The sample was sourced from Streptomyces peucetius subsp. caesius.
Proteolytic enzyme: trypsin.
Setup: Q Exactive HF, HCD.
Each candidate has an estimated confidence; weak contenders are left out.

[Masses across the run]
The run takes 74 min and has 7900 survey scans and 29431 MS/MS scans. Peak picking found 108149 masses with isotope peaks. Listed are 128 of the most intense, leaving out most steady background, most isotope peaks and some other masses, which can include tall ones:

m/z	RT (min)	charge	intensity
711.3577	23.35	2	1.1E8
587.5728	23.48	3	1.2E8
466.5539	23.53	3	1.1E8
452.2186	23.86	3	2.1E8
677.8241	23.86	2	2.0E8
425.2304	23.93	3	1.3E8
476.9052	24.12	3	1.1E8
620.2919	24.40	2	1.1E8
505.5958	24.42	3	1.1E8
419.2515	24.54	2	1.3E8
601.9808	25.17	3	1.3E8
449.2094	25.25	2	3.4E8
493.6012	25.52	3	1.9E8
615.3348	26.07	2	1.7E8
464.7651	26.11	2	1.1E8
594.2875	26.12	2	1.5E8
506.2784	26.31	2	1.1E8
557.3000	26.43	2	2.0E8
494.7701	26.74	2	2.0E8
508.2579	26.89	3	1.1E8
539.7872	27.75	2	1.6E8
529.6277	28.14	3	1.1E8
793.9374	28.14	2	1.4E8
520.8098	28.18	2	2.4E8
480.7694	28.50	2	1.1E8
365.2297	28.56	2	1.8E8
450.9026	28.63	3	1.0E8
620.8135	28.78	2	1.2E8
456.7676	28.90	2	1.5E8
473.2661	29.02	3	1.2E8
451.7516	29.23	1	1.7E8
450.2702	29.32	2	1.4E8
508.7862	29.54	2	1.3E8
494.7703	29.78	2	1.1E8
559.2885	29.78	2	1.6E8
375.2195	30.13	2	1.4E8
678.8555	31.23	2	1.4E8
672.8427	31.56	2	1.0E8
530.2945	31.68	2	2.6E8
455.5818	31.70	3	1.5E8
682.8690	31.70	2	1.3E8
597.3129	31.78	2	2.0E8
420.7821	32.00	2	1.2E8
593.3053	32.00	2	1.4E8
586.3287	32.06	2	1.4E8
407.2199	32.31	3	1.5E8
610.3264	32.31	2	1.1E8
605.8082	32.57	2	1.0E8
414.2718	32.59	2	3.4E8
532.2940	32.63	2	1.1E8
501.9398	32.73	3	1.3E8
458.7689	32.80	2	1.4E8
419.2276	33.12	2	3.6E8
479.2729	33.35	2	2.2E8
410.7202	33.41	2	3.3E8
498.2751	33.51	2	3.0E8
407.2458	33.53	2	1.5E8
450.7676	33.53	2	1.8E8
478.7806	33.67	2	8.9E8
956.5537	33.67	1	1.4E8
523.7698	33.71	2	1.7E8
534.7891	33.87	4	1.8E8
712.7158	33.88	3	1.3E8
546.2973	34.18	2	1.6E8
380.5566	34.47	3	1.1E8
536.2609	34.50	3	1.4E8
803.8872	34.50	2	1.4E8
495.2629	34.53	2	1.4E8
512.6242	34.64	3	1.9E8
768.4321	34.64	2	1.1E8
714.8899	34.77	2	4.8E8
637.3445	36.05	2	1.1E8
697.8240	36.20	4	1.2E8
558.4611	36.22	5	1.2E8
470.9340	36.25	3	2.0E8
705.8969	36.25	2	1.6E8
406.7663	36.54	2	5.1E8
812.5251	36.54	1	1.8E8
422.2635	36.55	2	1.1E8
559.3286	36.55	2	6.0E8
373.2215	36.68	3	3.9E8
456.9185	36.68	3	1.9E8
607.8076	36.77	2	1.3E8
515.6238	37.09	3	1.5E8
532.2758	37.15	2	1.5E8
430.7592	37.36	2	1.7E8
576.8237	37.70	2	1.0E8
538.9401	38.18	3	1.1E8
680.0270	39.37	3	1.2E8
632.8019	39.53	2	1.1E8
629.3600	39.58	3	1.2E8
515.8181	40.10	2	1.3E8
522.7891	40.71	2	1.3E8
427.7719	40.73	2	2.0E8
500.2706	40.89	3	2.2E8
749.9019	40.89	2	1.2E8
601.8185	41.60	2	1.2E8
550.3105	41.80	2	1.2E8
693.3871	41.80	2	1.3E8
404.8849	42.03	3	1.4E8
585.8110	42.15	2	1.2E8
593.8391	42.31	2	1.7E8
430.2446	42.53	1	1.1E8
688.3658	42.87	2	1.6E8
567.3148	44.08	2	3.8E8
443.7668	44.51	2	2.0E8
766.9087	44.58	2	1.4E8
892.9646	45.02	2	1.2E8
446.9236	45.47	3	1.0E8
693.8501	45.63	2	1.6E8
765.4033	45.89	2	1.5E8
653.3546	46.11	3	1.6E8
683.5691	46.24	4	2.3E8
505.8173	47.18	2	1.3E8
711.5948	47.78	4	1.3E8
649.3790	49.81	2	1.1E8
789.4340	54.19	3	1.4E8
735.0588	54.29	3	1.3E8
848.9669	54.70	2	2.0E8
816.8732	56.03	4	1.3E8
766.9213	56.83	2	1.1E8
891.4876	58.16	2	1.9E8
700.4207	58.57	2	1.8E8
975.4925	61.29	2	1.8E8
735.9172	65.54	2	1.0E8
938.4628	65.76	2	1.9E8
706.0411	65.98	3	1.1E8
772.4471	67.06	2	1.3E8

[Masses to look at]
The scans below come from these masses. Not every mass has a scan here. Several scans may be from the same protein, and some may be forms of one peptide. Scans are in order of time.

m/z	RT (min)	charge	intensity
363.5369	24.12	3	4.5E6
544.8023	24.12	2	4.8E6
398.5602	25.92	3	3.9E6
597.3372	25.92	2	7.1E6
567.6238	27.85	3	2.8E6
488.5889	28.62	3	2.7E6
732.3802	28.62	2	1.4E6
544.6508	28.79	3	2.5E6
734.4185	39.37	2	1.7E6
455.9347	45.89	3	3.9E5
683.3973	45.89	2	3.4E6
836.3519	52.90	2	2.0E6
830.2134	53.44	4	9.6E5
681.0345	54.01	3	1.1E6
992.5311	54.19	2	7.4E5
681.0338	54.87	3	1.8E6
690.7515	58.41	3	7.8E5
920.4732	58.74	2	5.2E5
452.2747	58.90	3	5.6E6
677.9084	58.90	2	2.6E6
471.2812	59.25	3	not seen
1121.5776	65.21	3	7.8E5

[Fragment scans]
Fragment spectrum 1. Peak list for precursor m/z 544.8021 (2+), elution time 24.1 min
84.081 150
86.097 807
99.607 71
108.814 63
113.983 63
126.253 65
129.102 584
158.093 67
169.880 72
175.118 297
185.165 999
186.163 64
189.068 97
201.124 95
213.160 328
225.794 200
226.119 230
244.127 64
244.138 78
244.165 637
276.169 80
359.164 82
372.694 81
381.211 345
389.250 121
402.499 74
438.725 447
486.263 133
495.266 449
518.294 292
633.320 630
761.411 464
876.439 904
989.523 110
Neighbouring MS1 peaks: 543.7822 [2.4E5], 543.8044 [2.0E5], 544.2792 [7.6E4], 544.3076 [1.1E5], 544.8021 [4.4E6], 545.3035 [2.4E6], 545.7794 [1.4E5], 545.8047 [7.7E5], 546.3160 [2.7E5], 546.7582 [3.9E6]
Peak identities: immonium K-NH3 (84.081) | immonium L/I (86.097) | y1-NH3 (158.093) | y1 (175.118) | a2 (185.165) | b2 (213.160) | internal-DK (244.127) | y2 (276.169) | y6-NH3 2+ (372.694) | y6 2+ (381.211) | y3 (389.250) | y7 2+ (438.725) | y8-H2O 2+ (486.263) | y8 2+ (495.266) | y4 (518.294) | y5 (633.320) | y6 (761.411) | y7 (876.439) | y8 (989.523)
Candidates: {"VLDKDELTR": "99%"}

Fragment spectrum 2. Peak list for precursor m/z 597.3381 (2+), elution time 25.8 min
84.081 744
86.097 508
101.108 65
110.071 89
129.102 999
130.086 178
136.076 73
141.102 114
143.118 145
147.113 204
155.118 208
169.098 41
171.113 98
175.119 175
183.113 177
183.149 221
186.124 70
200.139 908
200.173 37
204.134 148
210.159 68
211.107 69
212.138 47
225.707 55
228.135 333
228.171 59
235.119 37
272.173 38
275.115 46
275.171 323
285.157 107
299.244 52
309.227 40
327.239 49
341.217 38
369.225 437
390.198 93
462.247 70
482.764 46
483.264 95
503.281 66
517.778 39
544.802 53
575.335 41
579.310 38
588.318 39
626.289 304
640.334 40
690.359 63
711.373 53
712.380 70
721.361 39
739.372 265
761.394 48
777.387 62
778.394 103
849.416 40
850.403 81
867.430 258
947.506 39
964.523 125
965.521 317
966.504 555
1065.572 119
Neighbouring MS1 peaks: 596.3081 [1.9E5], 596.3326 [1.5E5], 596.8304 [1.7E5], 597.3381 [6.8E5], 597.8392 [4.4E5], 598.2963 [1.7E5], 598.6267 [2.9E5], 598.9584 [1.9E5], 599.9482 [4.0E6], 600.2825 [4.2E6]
Peak identities: immonium K-NH3 (84.081) | immonium L/I (86.097) | a1 (101.108) | immonium Y (136.076) | y1 (175.119) | a2 (200.173) | b2-H2O (210.159) | b2 (228.171) | a3 (299.244) | b3-H2O (309.227) | b3 (327.239) | internal-VQL (341.217) | y6 (626.289) | y7-H2O (721.361) | y7 (739.372) | y8-H2O (849.416) | y8-NH3 (850.403) | y8 (867.430) | y9 (966.504) | y10 (1065.572)
Candidates: {"KVVQLSSYGGR": "99%"}

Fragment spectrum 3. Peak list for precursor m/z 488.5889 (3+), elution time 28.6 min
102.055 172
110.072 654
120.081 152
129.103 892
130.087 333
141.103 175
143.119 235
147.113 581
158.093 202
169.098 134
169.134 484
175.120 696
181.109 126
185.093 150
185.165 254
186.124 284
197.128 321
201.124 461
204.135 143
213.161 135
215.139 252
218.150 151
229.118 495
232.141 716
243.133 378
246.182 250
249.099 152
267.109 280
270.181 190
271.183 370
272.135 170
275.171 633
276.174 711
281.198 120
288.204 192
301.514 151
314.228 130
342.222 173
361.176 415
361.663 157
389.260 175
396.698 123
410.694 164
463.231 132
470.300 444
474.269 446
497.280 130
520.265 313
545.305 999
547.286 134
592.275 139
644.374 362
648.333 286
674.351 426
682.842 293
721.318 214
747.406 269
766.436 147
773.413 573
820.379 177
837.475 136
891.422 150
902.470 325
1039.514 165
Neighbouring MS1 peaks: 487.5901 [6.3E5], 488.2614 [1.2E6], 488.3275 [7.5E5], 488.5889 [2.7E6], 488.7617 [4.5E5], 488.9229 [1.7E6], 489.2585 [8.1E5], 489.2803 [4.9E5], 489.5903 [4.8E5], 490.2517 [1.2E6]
Peak identities: immonium E (102.055) | immonium H (110.072) | y1-NH3 (158.093) | a2 (169.134) | y1 (175.120) | b2 (197.128) | y2 (232.141) | y3 (361.176) | b7 2+ (410.694) | internal-PVEH (463.231) | y4 (474.269) | y9 2+ (520.265) | y5 (545.305) | internal-PVEHE (592.275) | y6 (644.374) | y12 2+ (682.842) | internal-PVEHEE (721.318) | y7 (773.413) | b7 (820.379) | y8 (902.470) | y9 (1039.514)
Candidates: {"VPVEHEEVAIEGR": "99%"}

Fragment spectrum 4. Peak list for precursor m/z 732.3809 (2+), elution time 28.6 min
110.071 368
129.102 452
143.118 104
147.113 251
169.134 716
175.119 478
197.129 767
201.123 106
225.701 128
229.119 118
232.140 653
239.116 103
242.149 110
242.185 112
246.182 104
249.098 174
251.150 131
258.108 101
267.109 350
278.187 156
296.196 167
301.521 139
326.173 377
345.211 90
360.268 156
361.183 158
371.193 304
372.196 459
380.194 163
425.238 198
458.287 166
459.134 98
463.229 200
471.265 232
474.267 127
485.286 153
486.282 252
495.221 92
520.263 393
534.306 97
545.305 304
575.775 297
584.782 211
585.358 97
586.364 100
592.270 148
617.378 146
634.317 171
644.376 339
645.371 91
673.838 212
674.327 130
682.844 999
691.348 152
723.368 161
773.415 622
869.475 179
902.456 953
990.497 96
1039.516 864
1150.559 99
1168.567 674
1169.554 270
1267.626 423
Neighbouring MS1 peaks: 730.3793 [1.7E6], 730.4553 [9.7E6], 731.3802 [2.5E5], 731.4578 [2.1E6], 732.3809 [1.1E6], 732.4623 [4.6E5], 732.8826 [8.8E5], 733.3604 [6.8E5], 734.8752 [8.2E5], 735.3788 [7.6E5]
Same neutral mass as scan 3, in a different charge state and at about the same time. The peaks in common include that scan's y4, y5, y6, y7, y8, y9, y9 2+ and y12 2+.
Peak identities: immonium H (110.071) | a2 (169.134) | y1 (175.119) | b2 (197.129) | internal-VE-CO (201.123) | internal-VE (229.119) | y2 (232.140) | internal-EH-H2O (249.098) | internal-EH (267.109) | b3-H2O (278.187) | b3 (296.196) | internal-PVE (326.173) | y3 (361.183) | internal-AIEG (371.193) | b4 (425.238) | internal-PVEH (463.229) | y4 (474.267) | internal-VEHE (495.221) | y9 2+ (520.263) | y5 (545.305) | y10-H2O 2+ (575.775) | y10 2+ (584.782) | internal-PVEHE (592.270) | y11 2+ (634.317) | y6 (644.376) | y12-H2O 2+ (673.838) | y12-NH3 2+ (674.327) | y12 2+ (682.844) | b6 (691.348) | parent-H2O 2+ (723.368) | y7 (773.415) | y8 (902.456) | b9 (990.497) | y9 (1039.516) | y10-H2O (1150.559) | y10 (1168.567) | y11 (1267.626)
Candidates: {"VPVEHEEVAIEGR": "99%"}

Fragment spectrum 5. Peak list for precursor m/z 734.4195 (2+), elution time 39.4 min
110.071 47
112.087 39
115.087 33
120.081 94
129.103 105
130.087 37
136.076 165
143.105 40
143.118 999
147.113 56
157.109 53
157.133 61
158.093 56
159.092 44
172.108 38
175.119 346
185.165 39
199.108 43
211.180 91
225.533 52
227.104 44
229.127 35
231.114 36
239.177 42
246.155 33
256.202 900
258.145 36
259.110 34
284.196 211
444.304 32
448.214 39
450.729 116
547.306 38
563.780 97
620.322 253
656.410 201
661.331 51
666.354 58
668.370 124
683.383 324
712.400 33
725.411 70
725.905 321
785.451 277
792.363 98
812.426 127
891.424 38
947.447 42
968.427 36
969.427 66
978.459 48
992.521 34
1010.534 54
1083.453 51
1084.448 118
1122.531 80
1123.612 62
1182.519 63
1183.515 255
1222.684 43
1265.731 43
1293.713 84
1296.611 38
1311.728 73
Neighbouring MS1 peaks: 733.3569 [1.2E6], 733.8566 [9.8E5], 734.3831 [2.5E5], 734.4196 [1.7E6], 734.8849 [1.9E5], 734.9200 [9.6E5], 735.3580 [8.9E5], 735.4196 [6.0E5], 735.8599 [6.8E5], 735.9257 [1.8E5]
Peak identities: immonium R-NH3 (112.087) | y1-H2O (157.109) | y1-NH3 (158.093) | y1 (175.119) | y2-NH3 (229.127) | y2 (246.155) | internal-LVA (284.196) | y6 (656.410) | b7-NH3 (666.354) | b7 (683.383) | parent-H2O 2+ (725.411) | parent-NH3 2+ (725.905) | y7 (785.451) | b8 (812.426) | b10-H2O (992.521) | b10 (1010.534) | b11 (1123.612) | b12 (1222.684) | b13 (1293.713) | y13 (1311.728)
Candidates: {"RALGGLDEPTLVAR": "99%"}

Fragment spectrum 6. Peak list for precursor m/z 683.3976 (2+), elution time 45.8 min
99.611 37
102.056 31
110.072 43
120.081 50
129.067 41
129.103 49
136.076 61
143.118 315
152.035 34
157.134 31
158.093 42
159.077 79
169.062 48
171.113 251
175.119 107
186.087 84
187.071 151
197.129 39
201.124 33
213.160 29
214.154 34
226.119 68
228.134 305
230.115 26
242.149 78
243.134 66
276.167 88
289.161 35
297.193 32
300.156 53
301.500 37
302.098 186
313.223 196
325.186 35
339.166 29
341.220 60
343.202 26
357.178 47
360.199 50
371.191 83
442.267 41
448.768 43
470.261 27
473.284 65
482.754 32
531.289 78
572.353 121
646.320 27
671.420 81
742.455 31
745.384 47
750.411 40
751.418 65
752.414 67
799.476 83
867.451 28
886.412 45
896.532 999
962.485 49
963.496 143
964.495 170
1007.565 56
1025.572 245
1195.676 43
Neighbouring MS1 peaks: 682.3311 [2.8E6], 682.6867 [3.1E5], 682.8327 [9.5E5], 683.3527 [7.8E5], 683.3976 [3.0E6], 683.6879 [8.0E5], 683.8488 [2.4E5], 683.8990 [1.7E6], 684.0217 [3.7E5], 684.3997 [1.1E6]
Peak identities: immonium E (102.056) | internal-AG (129.067) | a2 (143.118) | y1-NH3 (158.093) | b2 (171.113) | y1 (175.119) | internal-AGG (186.087) | internal-VL (213.160) | internal-PGA (226.119) | b3 (228.134) | internal-AGI (242.149) | internal-IE (243.134) | y3 (289.161) | internal-GIE (300.156) | a4 (313.223) | internal-PGAV (325.186) | b4 (341.220) | y4 (360.199) | internal-AGIE (371.191) | a5 (442.267) | y10 2+ (448.768) | b5 (470.261) | y5 (473.284) | y6 (572.353) | y7 (671.420) | y8 (742.455) | y9 (799.476) | y10 (896.532) | y11-H2O (1007.565) | y11 (1025.572) | y13 (1195.676)
Candidates: {"VAGIEPGAVVLAGGR": "99%"}

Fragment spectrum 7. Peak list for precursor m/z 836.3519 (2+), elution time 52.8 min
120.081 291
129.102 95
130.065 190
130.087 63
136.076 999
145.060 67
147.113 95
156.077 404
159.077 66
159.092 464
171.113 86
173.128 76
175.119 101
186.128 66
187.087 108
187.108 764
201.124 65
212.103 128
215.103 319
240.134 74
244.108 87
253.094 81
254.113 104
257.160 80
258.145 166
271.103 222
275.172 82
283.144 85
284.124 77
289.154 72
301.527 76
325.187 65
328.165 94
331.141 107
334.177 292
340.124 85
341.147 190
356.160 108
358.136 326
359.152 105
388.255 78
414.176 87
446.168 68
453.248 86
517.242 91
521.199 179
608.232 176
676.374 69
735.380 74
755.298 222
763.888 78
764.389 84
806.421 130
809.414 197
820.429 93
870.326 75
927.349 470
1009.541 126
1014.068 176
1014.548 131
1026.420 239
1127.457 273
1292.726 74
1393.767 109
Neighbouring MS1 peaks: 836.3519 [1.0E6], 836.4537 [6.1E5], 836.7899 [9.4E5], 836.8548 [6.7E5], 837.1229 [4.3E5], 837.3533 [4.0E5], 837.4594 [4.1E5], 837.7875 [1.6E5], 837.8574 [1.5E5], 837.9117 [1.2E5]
Peak identities: immonium F (120.081) | immonium Y (136.076) | internal-SG (145.060) | y1 (156.077) | immonium W (159.092) | internal-TV-CO (173.128) | a2 (187.108) | internal-TV (201.124) | b2 (215.103) | internal-TVG-H2O (240.134) | internal-GW (244.108) | y2-H2O (253.094) | internal-TVG (258.145) | y2 (271.103) | b3-H2O (284.124) | internal-SGW (331.141) | y3-H2O (340.124) | b4-H2O (341.147) | y3 (358.136) | b4 (359.152) | y4 (521.199) | y5 (608.232) | y6 (755.298) | y7 (870.326) | y8 (927.349) | y9 (1026.420) | y10 (1127.457)
Candidates: {"DVSGWTVGDFSYSDH": "99%"}
Likely also present: IGYFPNLTHATALVGHQEGIIQK/3 at m/z 836.46, with y1 (147.113) | b2 (171.113) | y2 (275.172) | b3 (334.177) | y3 (388.255) | y9 (1009.541) | y12 (1292.726)

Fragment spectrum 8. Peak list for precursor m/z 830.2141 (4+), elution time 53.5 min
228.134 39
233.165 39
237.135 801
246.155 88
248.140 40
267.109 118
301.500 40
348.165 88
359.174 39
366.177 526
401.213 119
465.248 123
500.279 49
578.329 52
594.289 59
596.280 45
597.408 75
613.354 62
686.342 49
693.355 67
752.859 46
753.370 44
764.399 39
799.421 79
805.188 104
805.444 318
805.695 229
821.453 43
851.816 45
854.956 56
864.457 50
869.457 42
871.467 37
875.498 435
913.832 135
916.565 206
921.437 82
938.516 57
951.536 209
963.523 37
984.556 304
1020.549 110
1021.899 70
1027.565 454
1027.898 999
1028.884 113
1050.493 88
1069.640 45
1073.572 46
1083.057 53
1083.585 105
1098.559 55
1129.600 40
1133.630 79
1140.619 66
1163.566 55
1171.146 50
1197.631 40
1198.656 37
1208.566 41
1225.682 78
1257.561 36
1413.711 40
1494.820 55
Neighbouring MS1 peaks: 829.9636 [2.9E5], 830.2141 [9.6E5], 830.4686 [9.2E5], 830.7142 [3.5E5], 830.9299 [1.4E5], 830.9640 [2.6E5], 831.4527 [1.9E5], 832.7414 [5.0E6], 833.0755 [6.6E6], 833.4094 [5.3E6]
Peak identities: b2 (237.135) | internal-HE (267.109) | b3-H2O (348.165) | b3 (366.177) | b4 (465.248) | b5 (578.329) | y5 (597.408) | y11 2+ (613.354) | b6 (693.355) | b7 (764.399) | y29 4+ (805.188) | y29 4+ M+1 (805.444) | y29 4+ M+2 (805.695) | y23 3+ (851.816) | y24 3+ (875.498) | y25 3+ (913.832) | y8 (916.565) | y17 2+ (938.516) | y26 3+ (951.536) | y27 3+ (984.556) | y28 3+ (1027.565) | y28 3+ M+1 (1027.898) | y11 (1225.682) | y14 (1494.820)
Candidates: {"VHEVLDAPVPVREPQRPATPPDTAFPLVLR at M+1": "90%"}

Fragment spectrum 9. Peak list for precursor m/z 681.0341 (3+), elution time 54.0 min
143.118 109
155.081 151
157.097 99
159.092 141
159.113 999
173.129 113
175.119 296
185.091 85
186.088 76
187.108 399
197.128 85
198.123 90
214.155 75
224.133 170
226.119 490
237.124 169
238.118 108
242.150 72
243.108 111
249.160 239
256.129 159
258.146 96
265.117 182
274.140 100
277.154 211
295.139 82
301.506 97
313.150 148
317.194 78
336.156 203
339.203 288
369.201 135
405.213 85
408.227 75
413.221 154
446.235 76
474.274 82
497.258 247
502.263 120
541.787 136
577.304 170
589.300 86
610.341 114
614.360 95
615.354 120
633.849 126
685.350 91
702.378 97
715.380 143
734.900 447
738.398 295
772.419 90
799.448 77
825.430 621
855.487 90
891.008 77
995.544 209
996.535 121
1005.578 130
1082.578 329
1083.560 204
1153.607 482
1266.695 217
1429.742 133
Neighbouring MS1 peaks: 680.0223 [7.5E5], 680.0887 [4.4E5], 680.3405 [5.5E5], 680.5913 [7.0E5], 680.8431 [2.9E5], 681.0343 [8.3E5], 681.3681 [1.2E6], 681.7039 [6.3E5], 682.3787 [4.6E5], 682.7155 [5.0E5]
Peak identities: internal-SP-CO (157.097) | a2 (159.113) | y1 (175.119) | internal-SP (185.091) | b2 (187.108) | internal-PQ-CO (198.123) | internal-QL-CO (214.155) | internal-PQ (226.119) | internal-QL (242.150) | internal-LY-CO (249.160) | b3-H2O (256.129) | internal-SGI (258.146) | b3 (274.140) | internal-LY (277.154) | internal-SPQ-H2O (295.139) | internal-SPQ (313.150) | internal-PQL (339.203) | y2 (369.201) | internal-QLY (405.213) | y7 2+ (413.221) | y3 (497.258) | internal-PQLY (502.263) | y10 2+ (541.787) | y11 2+ (577.304) | y4 (610.341) | internal-PQLYI (615.354) | y12 2+ (633.849) | y13 2+ (715.380) | y6 (738.398) | y7 (825.430) | y9 (995.544) | y10 (1082.578) | y11 (1153.607) | y12 (1266.695) | y13 (1429.742)
Candidates: {"SVSPQLYIASGISGAIQH[+57.0215]R": "90%"}
From: Electron transfer flavoprotein subunit alpha/FixB family protein (OGH68_04225, A0ABY6I1B5)

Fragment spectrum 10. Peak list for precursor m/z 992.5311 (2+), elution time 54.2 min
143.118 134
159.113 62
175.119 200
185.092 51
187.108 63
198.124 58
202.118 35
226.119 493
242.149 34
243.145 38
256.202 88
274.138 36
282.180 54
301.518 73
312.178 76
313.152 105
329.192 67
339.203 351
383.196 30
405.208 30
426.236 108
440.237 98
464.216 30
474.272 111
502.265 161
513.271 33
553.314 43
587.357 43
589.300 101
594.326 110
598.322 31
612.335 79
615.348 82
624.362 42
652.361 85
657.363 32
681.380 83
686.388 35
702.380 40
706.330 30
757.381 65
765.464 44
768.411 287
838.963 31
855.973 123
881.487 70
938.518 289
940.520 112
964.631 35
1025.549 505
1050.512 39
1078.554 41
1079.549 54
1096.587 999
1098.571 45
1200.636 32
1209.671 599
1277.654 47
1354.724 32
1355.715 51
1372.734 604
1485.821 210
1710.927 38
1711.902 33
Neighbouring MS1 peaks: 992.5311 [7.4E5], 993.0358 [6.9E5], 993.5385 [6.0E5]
Against scan 9, the neutral mass is about 57.03 Da lighter. The peaks in common include scan 9's b2, b3 and y1. Shifted by that mass: that scan's y6 to 681.380, y7 to 768.411, y9 to 938.518, y10 to 1025.549, y11 to 1096.587.
Peak identities: a2 (159.113) | y1 (175.119) | internal-SP (185.092) | b2 (187.108) | internal-PQ-CO (198.124) | internal-PQ (226.119) | internal-QL (242.149) | b3 (274.138) | y2 (312.178) | internal-SPQ (313.152) | internal-PQL (339.203) | internal-SPQL (426.236) | y3 (440.237) | internal-PQLY (502.265) | b6-H2O (594.326) | b6 (612.335) | internal-PQLYI (615.348) | y5 (624.362) | y6 (681.380) | internal-PQLYIA (686.388) | b7-H2O (757.381) | y7 (768.411) | y16 2+ (855.973) | y9 (938.518) | y10 (1025.549) | y11 (1096.587) | y12 (1209.671) | y13-H2O (1354.724) | y13-NH3 (1355.715) | y13 (1372.734) | y14 (1485.821) | y16 (1710.927)
Candidates: {"SVSPQLYIASGISGAIQHR": "90%"}
From: Electron transfer flavoprotein subunit alpha/FixB family protein (OGH68_04225, A0ABY6I1B5)

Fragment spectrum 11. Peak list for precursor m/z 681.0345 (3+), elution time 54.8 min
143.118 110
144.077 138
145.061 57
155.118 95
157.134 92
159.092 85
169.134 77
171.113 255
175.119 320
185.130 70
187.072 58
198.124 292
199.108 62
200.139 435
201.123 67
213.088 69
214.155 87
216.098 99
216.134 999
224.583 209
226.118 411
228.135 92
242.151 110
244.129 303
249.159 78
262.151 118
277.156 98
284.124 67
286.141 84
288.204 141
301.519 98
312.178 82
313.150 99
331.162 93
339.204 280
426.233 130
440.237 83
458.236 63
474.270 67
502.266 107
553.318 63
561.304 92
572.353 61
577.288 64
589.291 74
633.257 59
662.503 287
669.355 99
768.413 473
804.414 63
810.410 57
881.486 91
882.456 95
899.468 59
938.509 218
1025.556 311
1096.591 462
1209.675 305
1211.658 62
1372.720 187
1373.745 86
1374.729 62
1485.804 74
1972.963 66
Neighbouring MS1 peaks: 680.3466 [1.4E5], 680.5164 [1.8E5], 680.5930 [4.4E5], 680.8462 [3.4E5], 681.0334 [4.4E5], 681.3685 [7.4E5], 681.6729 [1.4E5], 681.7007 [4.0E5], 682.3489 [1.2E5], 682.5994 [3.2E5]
Relative to scan 10, the neutral mass is about 57.03 Da heavier. Shared peaks include that scan's y3, y7, y9, y10, y11, y12, y13 and y14. Shifted by that mass: that scan's b6 to 669.355.
Peak identities: internal-GI-CO (143.118) | b1 (145.061) | internal-IA-CO (157.134) | internal-GI (171.113) | y1 (175.119) | internal-IA (185.130) | internal-IS (201.123) | internal-QL-CO (214.155) | internal-ASG (216.098) | a2 (216.134) | b2-H2O (226.118) | internal-QL (242.151) | b2 (244.129) | internal-LY-CO (249.159) | internal-LY (277.156) | y2 (312.178) | b3-H2O (313.150) | b3 (331.162) | internal-PQL (339.204) | internal-SPQL (426.233) | y3 (440.237) | internal-PQLY (502.266) | y4 (553.318) | b6 (669.355) | y7 (768.413) | y8 (881.486) | y17 2+ (899.468) | y9 (938.509) | y10 (1025.556) | y11 (1096.591) | y12 (1209.675) | y13 (1372.720) | y14 (1485.804)
Candidates: {"[+57.0215]-SVSPQLYIASGISGAIQHR": "85%", "none of these": "15%"}
From: Electron transfer flavoprotein subunit alpha/FixB family protein (OGH68_04225, A0ABY6I1B5)

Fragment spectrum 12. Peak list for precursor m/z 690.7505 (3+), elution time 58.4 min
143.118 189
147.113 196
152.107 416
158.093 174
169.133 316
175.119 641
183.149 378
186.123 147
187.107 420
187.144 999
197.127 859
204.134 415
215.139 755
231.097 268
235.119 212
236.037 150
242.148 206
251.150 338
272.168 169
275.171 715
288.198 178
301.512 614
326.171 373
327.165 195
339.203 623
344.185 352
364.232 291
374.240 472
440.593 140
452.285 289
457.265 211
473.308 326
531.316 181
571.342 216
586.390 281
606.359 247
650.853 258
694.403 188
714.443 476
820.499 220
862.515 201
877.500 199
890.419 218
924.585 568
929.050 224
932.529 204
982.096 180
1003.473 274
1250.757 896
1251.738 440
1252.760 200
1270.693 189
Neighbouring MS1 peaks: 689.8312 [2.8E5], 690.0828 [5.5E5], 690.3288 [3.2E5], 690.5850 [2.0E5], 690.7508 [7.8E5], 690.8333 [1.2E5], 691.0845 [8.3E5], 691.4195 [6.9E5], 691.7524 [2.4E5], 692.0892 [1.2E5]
Peak identities: y1 (147.113) | y2-H2O (186.123) | y2-NH3 (187.107) | a2 (187.144) | b2-H2O (197.127) | y2 (204.134) | b2 (215.139) | internal-TE (231.097) | internal-HP (235.119) | internal-IQ (242.148) | internal-LH (251.150) | y3 (275.171) | b3-H2O (326.171) | internal-PTQ (327.165) | internal-QPI (339.203) | b3 (344.185) | internal-LLH (364.232) | y4 (374.240) | internal-PIQI (452.285) | b4 (457.265) | y5 (473.308) | y6 (586.390) | y13 2+ (694.403) | y7 (714.443) | b7 (820.499) | y9 (924.585) | y12 (1250.757)
Candidates: {"LTELLLHPTQPIQIVVAGK": "99%"}

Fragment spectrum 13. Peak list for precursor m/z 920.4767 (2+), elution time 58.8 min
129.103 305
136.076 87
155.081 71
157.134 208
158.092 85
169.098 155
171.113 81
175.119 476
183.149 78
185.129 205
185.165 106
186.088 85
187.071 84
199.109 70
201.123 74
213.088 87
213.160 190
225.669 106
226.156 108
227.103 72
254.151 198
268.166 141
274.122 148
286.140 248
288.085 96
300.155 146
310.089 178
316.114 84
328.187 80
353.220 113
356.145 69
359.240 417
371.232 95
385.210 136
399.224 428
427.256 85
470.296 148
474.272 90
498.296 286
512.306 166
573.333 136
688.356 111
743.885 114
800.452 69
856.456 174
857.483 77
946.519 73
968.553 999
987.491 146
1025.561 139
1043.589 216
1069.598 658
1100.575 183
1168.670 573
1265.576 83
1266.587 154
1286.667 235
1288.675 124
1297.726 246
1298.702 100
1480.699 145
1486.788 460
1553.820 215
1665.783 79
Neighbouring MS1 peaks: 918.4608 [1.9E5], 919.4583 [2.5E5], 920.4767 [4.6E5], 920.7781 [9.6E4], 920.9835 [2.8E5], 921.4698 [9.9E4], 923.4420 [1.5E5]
Peak identities: a2 (157.134) | y1-NH3 (158.092) | y1 (175.119) | b2 (185.129) | internal-LGD (286.140) | internal-GDD (288.085) | internal-AEV (300.155) | internal-DAE (316.114) | y3 (359.240) | internal-LAEA (385.210) | y9 (968.553) | y10 (1069.598) | y11 (1168.670)
Candidates: {"ALGDDAEVTPAQLAEALR": "90%"}

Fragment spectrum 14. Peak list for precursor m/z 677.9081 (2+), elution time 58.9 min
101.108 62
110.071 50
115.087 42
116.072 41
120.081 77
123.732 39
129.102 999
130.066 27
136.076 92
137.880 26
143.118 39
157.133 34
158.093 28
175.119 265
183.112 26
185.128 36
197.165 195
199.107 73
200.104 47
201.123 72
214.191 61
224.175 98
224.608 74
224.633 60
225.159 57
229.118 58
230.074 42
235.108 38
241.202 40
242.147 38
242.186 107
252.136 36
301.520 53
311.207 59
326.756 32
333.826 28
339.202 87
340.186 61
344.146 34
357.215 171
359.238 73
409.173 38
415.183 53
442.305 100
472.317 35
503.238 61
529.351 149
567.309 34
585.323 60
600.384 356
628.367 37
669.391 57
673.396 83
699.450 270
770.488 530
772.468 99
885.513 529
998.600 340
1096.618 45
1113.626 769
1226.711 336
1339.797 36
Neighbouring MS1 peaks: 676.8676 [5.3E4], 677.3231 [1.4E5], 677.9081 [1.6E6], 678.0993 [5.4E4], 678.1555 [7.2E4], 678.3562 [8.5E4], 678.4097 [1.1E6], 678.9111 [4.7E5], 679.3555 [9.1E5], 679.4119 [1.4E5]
Peak identities: a1 (101.108) | internal-LA-CO (157.133) | y1-NH3 (158.093) | y1 (175.119) | internal-LA (185.128) | internal-LD-CO (201.123) | a2 (214.191) | b2-H2O (224.175) | b2-NH3 (225.159) | internal-LD (229.118) | b2 (242.186) | b3-H2O (339.202) | b3-NH3 (340.186) | internal-DLD (344.146) | b3 (357.215) | y3 (359.238) | internal-DLDA (415.183) | y5 (529.351) | b5-H2O (567.309) | b5 (585.323) | y6 (600.384) | parent-NH3 2+ (669.391) | y7 (699.450) | y8 (770.488) | y9 (885.513) | y10 (998.600) | y11 (1113.626) | y12 (1226.711)
Candidates: {"KLDLDAVAGILAR": "99%"}

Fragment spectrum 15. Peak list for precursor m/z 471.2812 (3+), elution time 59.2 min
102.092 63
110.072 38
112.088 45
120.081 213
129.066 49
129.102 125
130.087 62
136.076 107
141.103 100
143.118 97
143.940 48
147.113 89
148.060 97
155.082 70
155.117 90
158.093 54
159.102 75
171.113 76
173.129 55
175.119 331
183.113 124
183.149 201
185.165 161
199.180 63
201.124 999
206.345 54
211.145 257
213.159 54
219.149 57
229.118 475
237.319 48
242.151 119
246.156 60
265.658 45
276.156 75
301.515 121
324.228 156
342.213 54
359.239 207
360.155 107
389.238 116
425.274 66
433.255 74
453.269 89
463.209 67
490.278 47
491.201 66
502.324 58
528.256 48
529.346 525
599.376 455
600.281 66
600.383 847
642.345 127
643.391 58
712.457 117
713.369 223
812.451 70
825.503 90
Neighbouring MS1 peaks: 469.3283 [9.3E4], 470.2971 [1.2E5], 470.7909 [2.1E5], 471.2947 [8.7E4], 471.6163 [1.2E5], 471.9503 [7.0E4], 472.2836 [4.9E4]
Peak identities: immonium R-NH3 (112.088) | y1-NH3 (158.093) | y1 (175.119) | internal-AVA (242.151) | y2 (246.156) | y3-NH3 (342.213) | y3 (359.239) | b4-NH3 (453.269) | y5 (529.346) | y6 (600.383) | b5 (642.345) | b7 (812.451)
Candidates: {"KLDLD[+57.0215]AVAGILAR": "45%", "KLD[+57.0215]LDAVAGILAR": "20%", "K[+57.0215]LDLDAVAGILAR": "5%", "none of these": "30%"}
Same sequence; the site is what is uncertain.

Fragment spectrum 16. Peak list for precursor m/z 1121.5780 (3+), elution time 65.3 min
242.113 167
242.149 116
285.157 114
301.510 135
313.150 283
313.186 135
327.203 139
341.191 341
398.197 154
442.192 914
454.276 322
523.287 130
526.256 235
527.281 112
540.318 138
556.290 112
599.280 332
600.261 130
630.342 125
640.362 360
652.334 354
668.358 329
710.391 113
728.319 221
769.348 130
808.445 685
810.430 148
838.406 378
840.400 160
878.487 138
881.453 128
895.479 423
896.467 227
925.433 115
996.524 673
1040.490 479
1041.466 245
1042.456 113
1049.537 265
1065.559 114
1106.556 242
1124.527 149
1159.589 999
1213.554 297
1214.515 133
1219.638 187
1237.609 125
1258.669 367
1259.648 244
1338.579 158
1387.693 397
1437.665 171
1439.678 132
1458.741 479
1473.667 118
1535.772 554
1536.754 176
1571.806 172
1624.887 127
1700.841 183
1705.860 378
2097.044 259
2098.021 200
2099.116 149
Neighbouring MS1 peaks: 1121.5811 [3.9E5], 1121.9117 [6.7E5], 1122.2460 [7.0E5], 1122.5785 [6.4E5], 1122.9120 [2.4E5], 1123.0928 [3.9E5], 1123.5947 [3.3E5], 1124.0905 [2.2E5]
Peak identities: internal-PSG (242.113) | internal-GVQ (285.157) | internal-PSGA (313.150) | internal-QLA (313.186) | y3 (341.191) | internal-PSGAE (442.192) | y4 (454.276) | internal-PLWSD (599.280) | y5 (640.362) | b7 (668.358) | y7 (808.445) | b9 (878.487) | y8 (895.479) | y9 (996.524) | y21 2+ (1106.556) | y10 (1159.589) | y11 (1258.669) | y12 (1387.693) | y27-NH3 2+ (1439.678) | y13 (1458.741) | y14 (1571.806) | y20 (2097.044)
Candidates: {"LLPSGAEPLWSDPSGGVQLAEVYTSPAWIGHK": "90%"}

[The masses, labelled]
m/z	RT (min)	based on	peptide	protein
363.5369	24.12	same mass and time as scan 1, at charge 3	VLDKDELTR	-
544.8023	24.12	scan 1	VLDKDELTR	-
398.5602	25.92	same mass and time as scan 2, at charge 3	KVVQLSSYGGR	-
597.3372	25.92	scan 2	KVVQLSSYGGR	-
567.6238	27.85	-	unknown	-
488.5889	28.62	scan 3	VPVEHEEVAIEGR	-
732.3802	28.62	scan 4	VPVEHEEVAIEGR	-
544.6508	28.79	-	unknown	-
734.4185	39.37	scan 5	RALGGLDEPTLVAR	-
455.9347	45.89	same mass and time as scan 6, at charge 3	VAGIEPGAVVLAGGR	-
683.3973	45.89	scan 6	VAGIEPGAVVLAGGR	-
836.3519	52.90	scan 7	DVSGWTVGDFSYSDH	-
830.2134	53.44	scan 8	VHEVLDAPVPVREPQRPATPPDTAFPLVLR at M+1	-
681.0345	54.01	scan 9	SVSPQLYIASGISGAIQH[+57.0215]R	Electron transfer flavoprotein subunit alpha/FixB family protein (A0ABY6I1B5)
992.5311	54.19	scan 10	SVSPQLYIASGISGAIQHR	Electron transfer flavoprotein subunit alpha/FixB family protein (A0ABY6I1B5)
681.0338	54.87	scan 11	[+57.0215]-SVSPQLYIASGISGAIQHR	Electron transfer flavoprotein subunit alpha/FixB family protein (A0ABY6I1B5)
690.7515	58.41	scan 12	LTELLLHPTQPIQIVVAGK	-
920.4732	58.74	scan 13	ALGDDAEVTPAQLAEALR	-
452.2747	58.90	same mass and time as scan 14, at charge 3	KLDLDAVAGILAR	-
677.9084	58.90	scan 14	KLDLDAVAGILAR	-
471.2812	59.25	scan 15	KLDLD[+57.0215]AVAGILAR (only a guess)	-
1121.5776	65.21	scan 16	LLPSGAEPLWSDPSGGVQLAEVYTSPAWIGHK	-